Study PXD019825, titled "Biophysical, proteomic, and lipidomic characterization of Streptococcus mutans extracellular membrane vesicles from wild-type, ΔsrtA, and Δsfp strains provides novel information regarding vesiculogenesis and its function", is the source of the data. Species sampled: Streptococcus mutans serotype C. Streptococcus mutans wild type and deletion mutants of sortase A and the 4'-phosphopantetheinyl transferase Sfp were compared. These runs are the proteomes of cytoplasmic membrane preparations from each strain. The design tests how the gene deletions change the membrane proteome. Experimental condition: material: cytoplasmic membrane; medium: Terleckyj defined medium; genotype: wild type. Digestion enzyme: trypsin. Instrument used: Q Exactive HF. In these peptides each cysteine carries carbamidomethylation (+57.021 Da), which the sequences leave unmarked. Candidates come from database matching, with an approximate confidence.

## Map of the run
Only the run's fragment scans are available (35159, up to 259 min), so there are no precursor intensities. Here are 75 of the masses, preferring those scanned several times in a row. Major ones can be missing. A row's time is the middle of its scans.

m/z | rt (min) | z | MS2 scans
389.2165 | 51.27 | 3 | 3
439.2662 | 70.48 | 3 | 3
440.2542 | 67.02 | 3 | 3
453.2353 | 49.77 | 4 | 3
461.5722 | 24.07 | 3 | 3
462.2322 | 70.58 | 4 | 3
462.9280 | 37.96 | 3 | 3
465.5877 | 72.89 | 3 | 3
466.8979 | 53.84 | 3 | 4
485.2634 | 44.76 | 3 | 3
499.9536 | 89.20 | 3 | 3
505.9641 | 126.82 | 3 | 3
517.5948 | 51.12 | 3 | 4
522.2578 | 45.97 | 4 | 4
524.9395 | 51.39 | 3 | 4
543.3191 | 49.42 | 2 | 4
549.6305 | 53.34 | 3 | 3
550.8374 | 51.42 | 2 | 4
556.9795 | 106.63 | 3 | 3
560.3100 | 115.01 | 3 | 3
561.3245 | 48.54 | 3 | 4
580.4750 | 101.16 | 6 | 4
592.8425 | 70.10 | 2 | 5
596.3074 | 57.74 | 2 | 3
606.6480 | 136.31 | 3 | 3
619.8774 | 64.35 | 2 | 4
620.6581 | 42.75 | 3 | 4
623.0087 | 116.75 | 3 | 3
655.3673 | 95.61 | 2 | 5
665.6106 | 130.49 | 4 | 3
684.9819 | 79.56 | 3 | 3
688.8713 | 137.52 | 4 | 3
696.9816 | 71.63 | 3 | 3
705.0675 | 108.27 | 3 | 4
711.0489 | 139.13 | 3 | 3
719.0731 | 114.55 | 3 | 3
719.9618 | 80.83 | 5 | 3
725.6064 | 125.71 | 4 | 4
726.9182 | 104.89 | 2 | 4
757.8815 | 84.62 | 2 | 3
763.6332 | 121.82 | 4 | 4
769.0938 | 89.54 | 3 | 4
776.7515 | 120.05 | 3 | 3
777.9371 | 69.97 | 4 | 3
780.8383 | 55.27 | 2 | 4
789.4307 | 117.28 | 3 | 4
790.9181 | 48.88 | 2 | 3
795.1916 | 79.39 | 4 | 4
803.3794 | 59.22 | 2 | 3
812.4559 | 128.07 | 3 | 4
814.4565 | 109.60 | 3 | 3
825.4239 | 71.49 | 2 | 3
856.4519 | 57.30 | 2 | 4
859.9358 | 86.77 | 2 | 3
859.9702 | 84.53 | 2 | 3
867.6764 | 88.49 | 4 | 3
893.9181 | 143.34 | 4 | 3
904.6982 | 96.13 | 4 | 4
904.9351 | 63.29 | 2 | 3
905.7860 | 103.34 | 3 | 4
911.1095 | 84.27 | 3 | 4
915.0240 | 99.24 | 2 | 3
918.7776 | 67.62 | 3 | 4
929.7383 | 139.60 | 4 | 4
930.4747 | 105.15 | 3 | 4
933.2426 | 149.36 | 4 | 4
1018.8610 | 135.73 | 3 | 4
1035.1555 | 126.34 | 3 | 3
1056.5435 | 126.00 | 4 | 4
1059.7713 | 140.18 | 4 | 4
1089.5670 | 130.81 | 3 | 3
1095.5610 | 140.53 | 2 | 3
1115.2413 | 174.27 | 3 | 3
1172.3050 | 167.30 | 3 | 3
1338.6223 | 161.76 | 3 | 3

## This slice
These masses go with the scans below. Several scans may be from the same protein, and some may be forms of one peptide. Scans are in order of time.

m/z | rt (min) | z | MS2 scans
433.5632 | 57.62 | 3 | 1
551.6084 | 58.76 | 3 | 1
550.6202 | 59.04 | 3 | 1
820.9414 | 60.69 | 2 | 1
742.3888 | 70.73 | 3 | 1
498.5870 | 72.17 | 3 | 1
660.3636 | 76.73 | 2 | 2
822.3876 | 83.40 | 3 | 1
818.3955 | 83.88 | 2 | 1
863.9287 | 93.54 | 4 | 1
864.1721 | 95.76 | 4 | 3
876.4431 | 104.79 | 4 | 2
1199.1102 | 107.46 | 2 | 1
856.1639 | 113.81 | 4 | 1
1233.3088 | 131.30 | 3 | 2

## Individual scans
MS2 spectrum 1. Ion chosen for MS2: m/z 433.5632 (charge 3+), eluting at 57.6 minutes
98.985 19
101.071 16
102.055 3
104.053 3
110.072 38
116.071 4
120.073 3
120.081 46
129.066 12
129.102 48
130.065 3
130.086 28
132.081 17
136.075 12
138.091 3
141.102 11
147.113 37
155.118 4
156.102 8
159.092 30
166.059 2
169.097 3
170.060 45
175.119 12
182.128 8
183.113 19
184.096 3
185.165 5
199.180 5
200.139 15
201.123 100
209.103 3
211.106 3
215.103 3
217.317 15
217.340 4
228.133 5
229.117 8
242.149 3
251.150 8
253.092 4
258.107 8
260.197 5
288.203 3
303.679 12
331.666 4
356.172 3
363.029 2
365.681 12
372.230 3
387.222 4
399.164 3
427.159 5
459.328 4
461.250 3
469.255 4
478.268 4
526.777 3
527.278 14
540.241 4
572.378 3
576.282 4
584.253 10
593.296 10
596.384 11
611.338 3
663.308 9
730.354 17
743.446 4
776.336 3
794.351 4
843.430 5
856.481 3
Candidate sequences: {"DLQVLHDSMIK": "high, 99%"}
Source protein: Rhamnosyltransferase (rgpB, Q8DUS3)
Peak annotations: 101.071 is imm Q, 104.053 is imm M, 110.072 is imm H, 129.102 is y1-H2O, 130.086 is y1-NH3, 147.113 is y1, 201.123 is a2, 211.106 is b2-H2O, 229.117 is b2, 260.197 is y2, 365.681 is y6^2, 478.268 is y4, 526.777 is y9-H2O^2, 593.296 is y5, 730.354 is y6, 843.430 is y7

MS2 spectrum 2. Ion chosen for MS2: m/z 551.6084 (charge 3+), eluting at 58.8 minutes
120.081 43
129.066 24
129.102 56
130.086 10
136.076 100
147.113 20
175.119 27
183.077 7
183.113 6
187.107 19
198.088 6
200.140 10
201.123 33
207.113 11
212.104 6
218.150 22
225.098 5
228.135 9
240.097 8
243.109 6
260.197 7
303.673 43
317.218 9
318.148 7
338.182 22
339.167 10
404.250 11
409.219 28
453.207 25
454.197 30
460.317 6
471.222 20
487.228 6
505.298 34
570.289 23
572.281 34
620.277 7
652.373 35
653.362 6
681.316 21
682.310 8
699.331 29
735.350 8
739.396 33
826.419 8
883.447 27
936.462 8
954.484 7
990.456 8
Candidate sequences: {"QNLDVEAGSSFTSVAK": "high, 99%"}
Source protein: Transketolase (tkt, Q8DW01)
Peak annotations: 120.081 is imm F, 129.066 is int AG, 129.102 is y1-H2O, 130.086 is y1-NH3, 147.113 is y1, 187.107 is int SV, 200.140 is y2-H2O, 201.123 is y2-NH3, 218.150 is y2, 225.098 is b2-H2O, 228.135 is int NL, 243.109 is b2, 317.218 is y3, 338.182 is b3-H2O, 339.167 is b3-NH3, 404.250 is y4, 453.207 is b4-H2O, 454.197 is b4-NH3, 471.222 is b4, 505.298 is y5, 570.289 is b5, 652.373 is y6, 681.316 is b6-H2O, 682.310 is b6-NH3, 699.331 is b6, 739.396 is y7, 883.447 is y9, 954.484 is y10

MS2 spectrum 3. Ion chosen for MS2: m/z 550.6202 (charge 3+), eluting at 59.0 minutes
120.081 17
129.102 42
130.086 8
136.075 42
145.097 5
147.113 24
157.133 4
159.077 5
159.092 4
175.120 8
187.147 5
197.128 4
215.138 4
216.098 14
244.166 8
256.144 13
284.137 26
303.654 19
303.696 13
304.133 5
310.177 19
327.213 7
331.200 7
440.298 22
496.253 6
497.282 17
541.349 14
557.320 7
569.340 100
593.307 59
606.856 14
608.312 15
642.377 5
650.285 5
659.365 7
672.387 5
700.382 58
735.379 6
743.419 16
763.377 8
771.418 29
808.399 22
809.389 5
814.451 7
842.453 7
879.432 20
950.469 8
Candidate sequences: {"RVAIEMAASQPWYK": "high, 99%"}
Source protein: Transketolase (tkt, Q8DW01)
Peak annotations: 129.102 is y1-H2O, 130.086 is y1-NH3, 136.075 is imm Y, 147.113 is y1, 159.077 is int AS, 159.092 is imm W, 216.098 is int SQ, 256.144 is int PW-CO, 284.137 is int PW, 310.177 is y2, 327.213 is b3, 440.298 is b4, 496.253 is y3, 541.349 is a5, 569.340 is b5, 593.307 is y4, 672.387 is a6, 700.382 is b6, 743.419 is a7, 771.418 is b7, 808.399 is y6, 842.453 is b8, 879.432 is y7, 950.469 is y8

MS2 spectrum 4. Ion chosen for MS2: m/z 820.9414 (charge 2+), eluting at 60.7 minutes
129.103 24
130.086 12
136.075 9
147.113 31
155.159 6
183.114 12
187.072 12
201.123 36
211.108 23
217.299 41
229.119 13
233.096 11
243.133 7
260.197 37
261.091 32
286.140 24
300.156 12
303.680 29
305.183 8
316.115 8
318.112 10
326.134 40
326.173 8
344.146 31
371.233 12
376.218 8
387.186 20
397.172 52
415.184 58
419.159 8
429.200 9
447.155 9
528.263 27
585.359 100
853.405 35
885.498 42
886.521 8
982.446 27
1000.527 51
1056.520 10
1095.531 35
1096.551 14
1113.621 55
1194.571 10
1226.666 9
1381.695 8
Candidate sequences: {"EVDAIIDGKDPVEIK": "high, 99%"}
Source protein: Transketolase (tkt, Q8DW01)
Peak annotations: 129.103 is y1-H2O, 130.086 is y1-NH3, 147.113 is y1, 187.072 is int DA, 201.123 is a2, 211.108 is b2-H2O, 229.119 is b2, 243.133 is int EI, 260.197 is y2, 286.140 is int VDA, 300.156 is int DAI, 326.134 is b3-H2O, 326.173 is int PVE, 344.146 is b3, 371.233 is y3-H2O, 387.186 is a4, 397.172 is b4-H2O, 415.184 is b4, 528.263 is b5, 585.359 is y5, 885.498 is y8, 1000.527 is y9, 1056.520 is b10, 1113.621 is y10, 1381.695 is b13

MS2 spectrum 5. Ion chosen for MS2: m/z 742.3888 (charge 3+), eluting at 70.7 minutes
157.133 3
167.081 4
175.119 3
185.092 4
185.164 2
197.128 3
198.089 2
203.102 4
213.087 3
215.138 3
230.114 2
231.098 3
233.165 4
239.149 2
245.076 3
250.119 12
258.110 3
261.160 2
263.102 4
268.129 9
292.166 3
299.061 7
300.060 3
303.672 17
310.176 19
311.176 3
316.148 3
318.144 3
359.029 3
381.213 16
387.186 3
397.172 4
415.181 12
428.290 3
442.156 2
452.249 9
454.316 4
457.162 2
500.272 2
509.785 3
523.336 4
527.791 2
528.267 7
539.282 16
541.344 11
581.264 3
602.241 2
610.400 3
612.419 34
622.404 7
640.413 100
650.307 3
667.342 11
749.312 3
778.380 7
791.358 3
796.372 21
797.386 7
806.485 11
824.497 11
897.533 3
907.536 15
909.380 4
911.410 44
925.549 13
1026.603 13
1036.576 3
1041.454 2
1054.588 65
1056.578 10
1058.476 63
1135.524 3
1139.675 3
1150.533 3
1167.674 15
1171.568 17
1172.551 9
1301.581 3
Candidate sequences: {"VRVVSVPSTELFDEQSAAYK": "high, 99%"}
Source protein: Transketolase (tkt, Q8DW01)
Peak annotations: 167.081 is int PS-H2O, 185.092 is int PS, 197.128 is int VP, 203.102 is int TE-CO, 213.087 is int TE-H2O, 230.114 is int SAA, 231.098 is int TE, 233.165 is int LF-CO, 239.149 is b2-NH3, 245.076 is int DE, 258.110 is int EQ, 261.160 is int LF, 263.102 is int FD, 292.166 is y2-H2O, 310.176 is y2, 381.213 is y3, 415.181 is int PSTE, 452.249 is y4, 454.316 is b4, 523.336 is b5-H2O, 527.791 is b10^2, 528.267 is int PSTEL, 539.282 is y5, 541.344 is b5, 612.419 is a6, 622.404 is b6-H2O, 640.413 is b6, 650.307 is y6-NH3, 667.342 is y6, 778.380 is y7-H2O, 806.485 is b8-H2O, 824.497 is b8, 907.536 is b9-H2O, 911.410 is y8, 925.549 is b9, 1036.576 is b10-H2O, 1041.454 is y9-NH3, 1054.588 is b10, 1058.476 is y9, 1139.675 is a11, 1167.674 is b11, 1171.568 is y10

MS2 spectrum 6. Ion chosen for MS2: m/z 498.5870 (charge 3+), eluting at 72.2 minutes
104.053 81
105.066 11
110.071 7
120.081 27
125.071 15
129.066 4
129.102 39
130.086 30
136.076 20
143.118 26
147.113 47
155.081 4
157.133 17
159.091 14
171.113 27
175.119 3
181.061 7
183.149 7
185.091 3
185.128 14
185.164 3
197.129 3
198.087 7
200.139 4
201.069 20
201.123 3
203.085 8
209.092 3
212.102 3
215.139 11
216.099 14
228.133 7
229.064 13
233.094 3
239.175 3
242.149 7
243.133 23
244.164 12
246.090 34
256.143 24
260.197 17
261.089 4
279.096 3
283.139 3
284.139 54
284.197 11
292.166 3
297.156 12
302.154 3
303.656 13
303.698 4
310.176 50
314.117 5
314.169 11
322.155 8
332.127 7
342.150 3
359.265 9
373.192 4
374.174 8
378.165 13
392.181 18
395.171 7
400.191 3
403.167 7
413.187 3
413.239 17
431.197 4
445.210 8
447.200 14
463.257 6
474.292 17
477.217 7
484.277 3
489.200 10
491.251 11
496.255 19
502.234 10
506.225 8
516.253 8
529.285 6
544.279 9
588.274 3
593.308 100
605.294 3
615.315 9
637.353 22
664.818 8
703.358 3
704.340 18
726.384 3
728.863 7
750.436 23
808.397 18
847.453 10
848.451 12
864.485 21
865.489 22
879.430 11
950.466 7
Against scan 3, this peptide measures about 156.10 Da lighter. Shared peaks include scan 3's y1, y2, y3, y4, y6, y7 and y8. Shifted by that mass: that scan's b3 to 171.113 (b2 here), b4 to 284.197 (b3 here), b5 to 413.239 (b4 here), b6 to 544.279 (b5 here), b7 to 615.315 (b6 here).
Candidate sequences: {"VAIEMAASQPWYK": "high, 99%"}
Source protein: Transketolase (tkt, Q8DW01)
Peak annotations: 104.053 is imm M, 129.102 is y1-H2O, 130.086 is y1-NH3, 136.076 is imm Y, 143.118 is a2, 147.113 is y1, 159.091 is imm W, 171.113 is b2, 284.197 is b3, 292.166 is y2-H2O, 297.156 is y4^2, 310.176 is y2, 314.117 is int EMA-H2O, 314.169 is int AIE, 332.127 is int EMA, 374.174 is int IEM, 403.167 is int EMAA, 413.239 is b4, 445.210 is int AIEM, 447.200 is int PWY, 496.255 is y3, 544.279 is b5, 593.308 is y4, 615.315 is b6, 704.340 is y5-NH3, 808.397 is y6, 879.430 is y7, 950.466 is y8
Further peaks fit a co-eluting peptide: MNLYDVIK (2+), giving 246.090 is b2, 260.197 is y2, 359.265 is y3, 474.292 is y4, 637.353 is y5, 750.436 is y6, 864.485 is y7

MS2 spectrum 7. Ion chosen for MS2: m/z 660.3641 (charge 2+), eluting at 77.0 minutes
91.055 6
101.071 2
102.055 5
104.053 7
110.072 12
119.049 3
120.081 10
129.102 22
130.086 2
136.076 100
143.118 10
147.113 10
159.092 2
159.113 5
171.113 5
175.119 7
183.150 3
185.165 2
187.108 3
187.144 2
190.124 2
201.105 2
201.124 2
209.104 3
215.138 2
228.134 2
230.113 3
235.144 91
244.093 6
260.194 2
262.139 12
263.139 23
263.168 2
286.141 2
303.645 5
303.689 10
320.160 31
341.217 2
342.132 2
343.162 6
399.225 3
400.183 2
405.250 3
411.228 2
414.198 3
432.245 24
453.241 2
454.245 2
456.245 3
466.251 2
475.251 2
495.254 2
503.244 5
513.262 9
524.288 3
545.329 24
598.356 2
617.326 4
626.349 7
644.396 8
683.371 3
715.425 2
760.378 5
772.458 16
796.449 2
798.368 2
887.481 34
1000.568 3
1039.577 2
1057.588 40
Candidate sequences: {"YVGLDGAVIGIDK": "high, 99%"}
Source protein: Transketolase (tkt, Q8DW01)
Peak annotations: 129.102 is y1-H2O, 130.086 is y1-NH3, 136.076 is imm Y, 143.118 is int GL-CO, 147.113 is y1, 171.113 is int GL, 228.134 is int GAV, 235.144 is a2, 244.093 is int DGA, 262.139 is y2, 263.139 is b2, 286.141 is int GLD, 320.160 is b3, 341.217 is int GAVI, 343.162 is int GLDG, 399.225 is int IGID, 432.245 is y4, 545.329 is y5, 644.396 is y6, 772.458 is y8, 887.481 is y9, 1000.568 is y10, 1039.577 is y11-H2O, 1057.588 is y11

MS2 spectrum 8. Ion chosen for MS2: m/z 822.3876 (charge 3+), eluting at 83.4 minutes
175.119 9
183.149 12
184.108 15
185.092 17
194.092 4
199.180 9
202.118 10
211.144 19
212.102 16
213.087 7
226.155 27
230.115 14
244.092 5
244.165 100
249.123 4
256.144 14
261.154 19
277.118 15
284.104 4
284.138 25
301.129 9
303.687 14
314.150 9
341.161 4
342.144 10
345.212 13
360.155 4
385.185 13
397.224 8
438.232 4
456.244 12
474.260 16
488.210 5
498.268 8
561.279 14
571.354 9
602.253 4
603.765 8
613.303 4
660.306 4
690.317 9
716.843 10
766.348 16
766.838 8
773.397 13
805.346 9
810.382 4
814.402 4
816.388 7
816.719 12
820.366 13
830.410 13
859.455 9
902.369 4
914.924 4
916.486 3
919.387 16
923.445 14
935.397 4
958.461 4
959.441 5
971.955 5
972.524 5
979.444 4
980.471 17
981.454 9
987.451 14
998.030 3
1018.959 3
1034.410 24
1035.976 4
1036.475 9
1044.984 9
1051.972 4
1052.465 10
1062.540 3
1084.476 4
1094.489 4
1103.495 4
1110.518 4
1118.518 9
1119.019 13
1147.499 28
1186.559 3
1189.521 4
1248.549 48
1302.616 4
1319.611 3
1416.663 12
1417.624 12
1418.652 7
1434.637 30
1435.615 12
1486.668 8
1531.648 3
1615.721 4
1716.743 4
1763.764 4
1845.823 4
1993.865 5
Candidate sequences: {"QTFENWNLLIRDDGSSDETPK": "high, 99%"}
Source protein: Rhamnosyltransferase (rgpB, Q8DUS3)
Peak annotations: 202.118 is a2, 212.102 is b2-H2O, 213.087 is b2-NH3, 226.155 is y2-H2O, 230.115 is b2, 244.165 is y2, 345.212 is y3, 360.155 is b3-NH3, 456.244 is y4-H2O, 474.260 is y4, 488.210 is b4-H2O, 602.253 is b5-H2O, 603.765 is y11^2, 660.306 is y12^2, 716.843 is y13^2, 773.397 is y14^2, 814.402 is b13-H2O^2, 816.388 is precursor-H2O^3, 816.719 is precursor-NH3^3, 820.366 is y8, 830.410 is y15^2, 902.369 is b7-H2O, 914.924 is y16-NH3^2, 923.445 is y16^2, 935.397 is y9, 971.955 is y17-NH3^2, 980.471 is y17^2, 987.451 is b17-H2O^2, 1035.976 is y18-H2O^2, 1036.475 is y18-NH3^2, 1044.984 is y18^2, 1051.972 is b18-H2O^2, 1052.465 is b18-NH3^2, 1118.518 is y19^2, 1119.019 is y19^2+i, 1319.611 is y12

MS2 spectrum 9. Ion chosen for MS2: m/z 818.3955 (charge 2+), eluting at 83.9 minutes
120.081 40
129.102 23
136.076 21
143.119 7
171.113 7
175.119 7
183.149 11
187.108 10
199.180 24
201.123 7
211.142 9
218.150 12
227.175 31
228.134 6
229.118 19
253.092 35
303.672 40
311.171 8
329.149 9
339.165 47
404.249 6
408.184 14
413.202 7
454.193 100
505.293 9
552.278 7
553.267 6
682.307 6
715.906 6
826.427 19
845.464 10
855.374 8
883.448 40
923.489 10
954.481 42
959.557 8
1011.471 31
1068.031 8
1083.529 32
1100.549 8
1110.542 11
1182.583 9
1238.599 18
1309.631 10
Against scan 2, the neutral mass is about 17.03 Da lighter. Shared peaks include scan 2's y2, y4, y5, y9 and y10. Shifted by that mass: scan 2's b4 to 454.193, b5 to 553.267, b6 to 682.307.
Candidate sequences: {"(pyro)-QNLDVEAGSSFTSVAK": "high, 99%"}
Source protein: Transketolase (tkt, Q8DW01)
Peak annotations: 120.081 is imm F, 129.102 is y1-H2O, 143.119 is int VA-CO, 171.113 is int VA, 187.108 is int SV, 201.123 is y2-NH3, 218.150 is y2, 228.134 is int NL, 229.118 is int LD, 311.171 is a3, 339.165 is b3, 404.249 is y4, 454.193 is b4, 505.293 is y5, 553.267 is b5, 682.307 is b6, 826.427 is y8, 883.448 is y9, 954.481 is y10, 1083.529 is y11, 1182.583 is y12

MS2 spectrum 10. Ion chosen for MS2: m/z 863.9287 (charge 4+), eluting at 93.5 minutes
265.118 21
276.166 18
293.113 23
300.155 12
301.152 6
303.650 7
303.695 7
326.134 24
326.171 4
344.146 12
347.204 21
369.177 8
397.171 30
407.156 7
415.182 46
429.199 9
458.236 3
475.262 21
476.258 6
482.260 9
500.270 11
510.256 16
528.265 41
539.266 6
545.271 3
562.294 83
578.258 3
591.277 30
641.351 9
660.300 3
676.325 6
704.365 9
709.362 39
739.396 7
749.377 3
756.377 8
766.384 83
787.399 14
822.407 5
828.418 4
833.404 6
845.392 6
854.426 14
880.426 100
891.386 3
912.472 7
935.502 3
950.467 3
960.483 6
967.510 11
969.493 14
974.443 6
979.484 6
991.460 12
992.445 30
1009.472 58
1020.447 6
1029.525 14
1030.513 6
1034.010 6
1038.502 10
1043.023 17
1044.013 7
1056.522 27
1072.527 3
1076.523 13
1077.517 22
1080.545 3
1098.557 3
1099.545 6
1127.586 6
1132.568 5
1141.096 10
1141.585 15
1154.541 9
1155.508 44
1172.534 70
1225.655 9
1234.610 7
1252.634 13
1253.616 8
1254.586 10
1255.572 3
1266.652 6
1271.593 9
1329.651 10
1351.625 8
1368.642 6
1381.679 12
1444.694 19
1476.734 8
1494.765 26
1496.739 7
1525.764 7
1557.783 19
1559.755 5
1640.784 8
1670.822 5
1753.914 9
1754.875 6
Relative to scan 4, this peptide measures about 1811.82 Da heavier. Shared peaks include scan 4's b3, b4, b5, b10 and b13.
Candidate sequences: {"EVDAIIDGKDPVEIKEADFPVYENGFSQATR": "high, 99%"}
Source protein: Transketolase (tkt, Q8DW01)
Peak annotations: 265.118 is int YE-CO, 276.166 is y2, 293.113 is int YE, 300.155 is int DAI, 301.152 is int DGK, 326.134 is b3-H2O, 326.171 is int PVE, 344.146 is b3, 347.204 is y3, 397.171 is b4-H2O, 407.156 is int YEN, 415.182 is b4, 458.236 is y4-NH3, 475.262 is y4, 500.270 is a5, 510.256 is b5-H2O, 528.265 is b5, 545.271 is y5-NH3, 562.294 is y5, 578.258 is y10-NH3^2, 641.351 is b6, 660.300 is int PVYENG, 676.325 is y12-NH3^2, 709.362 is y6, 756.377 is b7, 766.384 is y7, 880.426 is y8, 960.483 is b18-H2O^2, 969.493 is b18^2, 991.460 is y9-H2O, 992.445 is y9-NH3, 1009.472 is y9, 1034.010 is b19-H2O^2, 1038.502 is b10-H2O, 1043.023 is b19^2, 1056.522 is b10, 1132.568 is b21-NH3^2, 1141.096 is b21^2, 1155.508 is y10-NH3, 1172.534 is y10, 1252.634 is b12, 1254.586 is y11-NH3, 1271.593 is y11, 1351.625 is y12-NH3, 1368.642 is y12, 1381.679 is b13, 1494.765 is b14

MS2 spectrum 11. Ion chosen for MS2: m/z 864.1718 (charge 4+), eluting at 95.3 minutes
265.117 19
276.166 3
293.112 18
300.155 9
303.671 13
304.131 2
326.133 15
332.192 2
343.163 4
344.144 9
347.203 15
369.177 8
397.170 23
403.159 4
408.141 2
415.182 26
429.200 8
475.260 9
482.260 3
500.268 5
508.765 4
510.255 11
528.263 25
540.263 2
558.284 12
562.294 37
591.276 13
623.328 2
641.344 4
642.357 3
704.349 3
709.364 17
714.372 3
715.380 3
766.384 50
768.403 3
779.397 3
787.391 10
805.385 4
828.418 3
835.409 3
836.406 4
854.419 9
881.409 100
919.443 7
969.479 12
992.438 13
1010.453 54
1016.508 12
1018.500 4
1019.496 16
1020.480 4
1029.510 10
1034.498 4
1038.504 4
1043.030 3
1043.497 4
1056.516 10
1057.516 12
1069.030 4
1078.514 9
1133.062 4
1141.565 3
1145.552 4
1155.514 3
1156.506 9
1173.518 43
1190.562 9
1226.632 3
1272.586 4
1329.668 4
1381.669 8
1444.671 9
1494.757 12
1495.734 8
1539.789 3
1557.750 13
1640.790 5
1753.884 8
Compared with scan 10, the neutral mass is about 0.97 Da heavier. Recurring here: that scan's b18^2, b19^2, y2, y3, y4, y5, y6 and y7. Shifted by that mass: that scan's y8 to 881.409, y9 to 1010.453, y10 to 1173.518, y11 to 1272.586.
Candidate sequences: {"EVDAIIDGKDPVEIKEADFPVYEN(deam)GFSQATR": "high, 99%"}
Source protein: Transketolase (tkt, Q8DW01)
Peak annotations: 265.117 is int YE-CO, 276.166 is y2, 293.112 is int YE, 300.155 is int DAI, 326.133 is b3-H2O, 344.144 is b3, 347.203 is y3, 397.170 is b4-H2O, 408.141 is int YEN(deam), 415.182 is b4, 475.260 is y4, 500.268 is a5, 510.255 is b5-H2O, 528.263 is b5, 562.294 is y5, 623.328 is b6-H2O, 641.344 is b6, 709.364 is y6, 766.384 is y7, 881.409 is y8, 969.479 is b18^2, 992.438 is y9-H2O, 1010.453 is y9, 1034.498 is b19-NH3^2, 1038.504 is b10-H2O, 1043.030 is b19^2, 1056.516 is b10, 1057.516 is b10+i, 1155.514 is y10-H2O, 1156.506 is y10-NH3, 1173.518 is y10, 1190.562 is y21-H2O^2, 1272.586 is y11, 1381.669 is b13, 1494.757 is b14

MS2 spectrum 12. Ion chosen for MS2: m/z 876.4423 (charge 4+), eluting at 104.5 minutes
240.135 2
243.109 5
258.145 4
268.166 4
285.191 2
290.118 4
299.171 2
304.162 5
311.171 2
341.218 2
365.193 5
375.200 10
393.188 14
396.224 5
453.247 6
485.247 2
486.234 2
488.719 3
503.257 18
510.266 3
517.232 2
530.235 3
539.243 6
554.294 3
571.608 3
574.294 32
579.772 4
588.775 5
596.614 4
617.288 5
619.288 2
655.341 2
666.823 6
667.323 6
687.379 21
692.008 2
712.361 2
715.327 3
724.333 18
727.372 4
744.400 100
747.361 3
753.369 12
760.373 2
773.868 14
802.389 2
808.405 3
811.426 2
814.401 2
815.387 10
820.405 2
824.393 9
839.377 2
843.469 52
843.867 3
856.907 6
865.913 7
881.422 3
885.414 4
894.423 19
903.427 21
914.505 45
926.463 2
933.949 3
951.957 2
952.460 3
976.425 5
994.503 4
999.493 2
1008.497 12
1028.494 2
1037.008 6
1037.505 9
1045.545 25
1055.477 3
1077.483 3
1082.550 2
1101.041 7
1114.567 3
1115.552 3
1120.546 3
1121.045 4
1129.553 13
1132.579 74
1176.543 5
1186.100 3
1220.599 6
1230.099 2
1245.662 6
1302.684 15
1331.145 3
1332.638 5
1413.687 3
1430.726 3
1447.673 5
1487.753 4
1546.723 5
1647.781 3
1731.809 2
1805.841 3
Candidate sequences: {"TPGHPEYGHTVGVDVTTGPLGQGISMAVGLAQAER": "high, 99%"}
Source protein: Transketolase (tkt, Q8DW01)
Peak annotations: 240.135 is int TVG-H2O, 243.109 is int GQG, 258.145 is int TVG, 268.166 is int GPL, 290.118 is int SMA, 299.171 is int LGQ, 304.162 is y2, 341.218 is int AVGL, 365.193 is a4, 375.200 is y3, 393.188 is b4, 396.224 is int PLGQ, 453.247 is int PLGQG, 485.247 is y4-H2O, 486.234 is y4-NH3, 488.719 is b9^2, 503.257 is y4, 530.235 is b10-H2O^2, 539.243 is b10^2, 574.294 is y5, 579.772 is b11-H2O^2, 588.775 is b11^2, 617.288 is b12^2, 619.288 is b6, 666.823 is b13^2, 667.323 is b13^2+i, 687.379 is y6, 715.327 is b14-H2O^2, 724.333 is b14^2, 727.372 is y7-NH3, 744.400 is y7, 753.369 is b23^3, 773.868 is b15^2, 815.387 is b16-H2O^2, 824.393 is b16^2, 839.377 is b8, 843.469 is y8, 865.913 is b17-H2O^2, 894.423 is b18-H2O^2, 903.427 is b18^2, 914.505 is y9, 951.957 is b19^2, 952.460 is b19^2+i, 976.425 is b9, 999.493 is b20-H2O^2, 1008.497 is b20^2, 1037.008 is b21^2, 1037.505 is b21^2+i, 1045.545 is y10, 1077.483 is b10, 1101.041 is b22^2, 1114.567 is y11-H2O, 1115.552 is y11-NH3, 1120.546 is b23-H2O^2, 1121.045 is b23-NH3^2, 1129.553 is b23^2, 1132.579 is y11, 1176.543 is b11, 1186.100 is b24^2, 1220.599 is b25-H2O^2, 1245.662 is y12, 1302.684 is y13, 1332.638 is b13, 1430.726 is y14, 1447.673 is b14, 1487.753 is y15, 1546.723 is b15, 1647.781 is b16, 1805.841 is b18

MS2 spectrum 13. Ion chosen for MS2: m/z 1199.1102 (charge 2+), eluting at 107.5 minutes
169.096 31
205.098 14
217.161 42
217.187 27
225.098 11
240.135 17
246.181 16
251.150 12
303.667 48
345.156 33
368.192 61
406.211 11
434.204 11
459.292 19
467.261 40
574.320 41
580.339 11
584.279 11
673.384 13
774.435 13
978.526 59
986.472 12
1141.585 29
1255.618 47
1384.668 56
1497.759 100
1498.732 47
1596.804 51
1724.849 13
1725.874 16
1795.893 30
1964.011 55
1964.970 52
Candidate sequences: {"FGASAPAAQVIENYGFTVDNVVK": "high, 99%"}
Source protein: Transketolase (tkt, Q8DW01)
Peak annotations: 169.096 is int AP, 205.098 is b2, 240.135 is int APA, 246.181 is y2, 345.156 is b4-H2O, 368.192 is int PAAQ, 406.211 is a5, 434.204 is b5, 459.292 is y4, 467.261 is int PAAQV, 574.320 is y5, 584.279 is b7-H2O, 673.384 is y6, 774.435 is y7, 978.526 is y9, 1141.585 is y10, 1255.618 is y11, 1384.668 is y12, 1497.759 is y13, 1596.804 is y14, 1724.849 is b17, 1964.011 is y18

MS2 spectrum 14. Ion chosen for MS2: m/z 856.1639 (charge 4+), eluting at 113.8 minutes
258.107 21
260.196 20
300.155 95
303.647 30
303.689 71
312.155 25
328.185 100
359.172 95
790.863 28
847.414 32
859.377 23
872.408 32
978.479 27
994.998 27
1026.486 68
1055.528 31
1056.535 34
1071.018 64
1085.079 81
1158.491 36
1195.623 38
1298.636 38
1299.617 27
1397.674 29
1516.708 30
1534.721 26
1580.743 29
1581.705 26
Candidate sequences: {"NSSQDAINAAADVLPNFLGGSADLAHSNM(ox)TYIK": "low, 60%"}
Source protein: Transketolase (tkt, Q8DW01), if the peptide is right
Peak annotations: 258.107 is int AAD, 260.196 is y2, 300.155 is int DAI, 328.185 is int DVL, 790.863 is y15^2, 847.414 is y16^2, 872.408 is y7, 1026.486 is y19^2, 1158.491 is b12, 1580.743 is y15, 1581.705 is b31^2

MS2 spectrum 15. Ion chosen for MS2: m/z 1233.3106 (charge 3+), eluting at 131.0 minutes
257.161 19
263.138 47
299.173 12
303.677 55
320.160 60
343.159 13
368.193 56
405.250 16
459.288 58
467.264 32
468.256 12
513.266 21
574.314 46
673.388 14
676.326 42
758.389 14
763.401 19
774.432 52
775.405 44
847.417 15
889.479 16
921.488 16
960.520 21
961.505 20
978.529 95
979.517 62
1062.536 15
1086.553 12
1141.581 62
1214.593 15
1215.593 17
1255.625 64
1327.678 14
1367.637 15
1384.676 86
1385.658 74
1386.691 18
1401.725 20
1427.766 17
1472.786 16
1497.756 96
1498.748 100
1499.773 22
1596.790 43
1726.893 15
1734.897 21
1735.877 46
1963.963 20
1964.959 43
Against scan 13, this peptide measures about 1300.70 Da heavier. Recurring here: that scan's y5, y6, y7, y9, y10, y11, y12 and y13. Shifted by that mass: scan 13's b5 to 1734.897 (b18 here).
Candidate sequences: {"YVGLDGAVIGIDKFGASAPAAQVIENYGFTVDNVVK": "fairly high, 90%"}
Source protein: Transketolase (tkt, Q8DW01)
Peak annotations: 263.138 is b2, 320.160 is b3, 343.159 is int GLDG, 368.193 is int PAAQ, 459.288 is y4, 574.314 is y5, 673.388 is y6, 676.326 is b7, 774.432 is y7, 775.405 is b8, 921.488 is y8, 960.520 is y9-H2O, 961.505 is y9-NH3, 978.529 is y9, 1141.581 is y10, 1255.625 is y11, 1367.637 is y12-NH3, 1384.676 is y12, 1497.756 is y13, 1498.748 is y13+i, 1726.893 is b34^2, 1734.897 is b18

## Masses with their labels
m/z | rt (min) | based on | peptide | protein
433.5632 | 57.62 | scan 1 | DLQVLHDSMIK | rgpB
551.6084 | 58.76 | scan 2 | QNLDVEAGSSFTSVAK | tkt
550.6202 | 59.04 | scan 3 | RVAIEMAASQPWYK | tkt
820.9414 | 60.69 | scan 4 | EVDAIIDGKDPVEIK | tkt
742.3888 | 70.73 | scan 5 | VRVVSVPSTELFDEQSAAYK | tkt
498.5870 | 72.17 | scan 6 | VAIEMAASQPWYK | tkt
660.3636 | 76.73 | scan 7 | YVGLDGAVIGIDK | tkt
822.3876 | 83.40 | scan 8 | QTFENWNLLIRDDGSSDETPK | rgpB
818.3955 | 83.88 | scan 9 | (pyro)-QNLDVEAGSSFTSVAK | tkt
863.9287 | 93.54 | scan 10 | EVDAIIDGKDPVEIKEADFPVYENGFSQATR | tkt
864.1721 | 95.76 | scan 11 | EVDAIIDGKDPVEIKEADFPVYEN(deam)GFSQATR | tkt
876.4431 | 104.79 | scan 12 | TPGHPEYGHTVGVDVTTGPLGQGISMAVGLAQAER | tkt
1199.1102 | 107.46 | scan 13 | FGASAPAAQVIENYGFTVDNVVK | tkt
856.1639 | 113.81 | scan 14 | NSSQDAINAAADVLPNFLGGSADLAHSNM(ox)TYIK (uncertain) | tkt, if the peptide is right
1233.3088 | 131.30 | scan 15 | YVGLDGAVIGIDKFGASAPAAQVIENYGFTVDNVVK | tkt

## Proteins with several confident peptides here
- Scans 1 and 8: 2 peptides of Rhamnosyltransferase (rgpB, Q8DUS3). These scans cover residues 26-46 and 129-139 of its 311 residues.
- Scans 2, 3, 4, 5, 6, 7, 9, 10, 11, 12, 13 and 15: 10 peptides of Transketolase (tkt, Q8DW01). These scans cover residues 96-130, 324-354, 518-533, 573-592 and 603-652 of its 658 residues. Scan 14 may belong here too.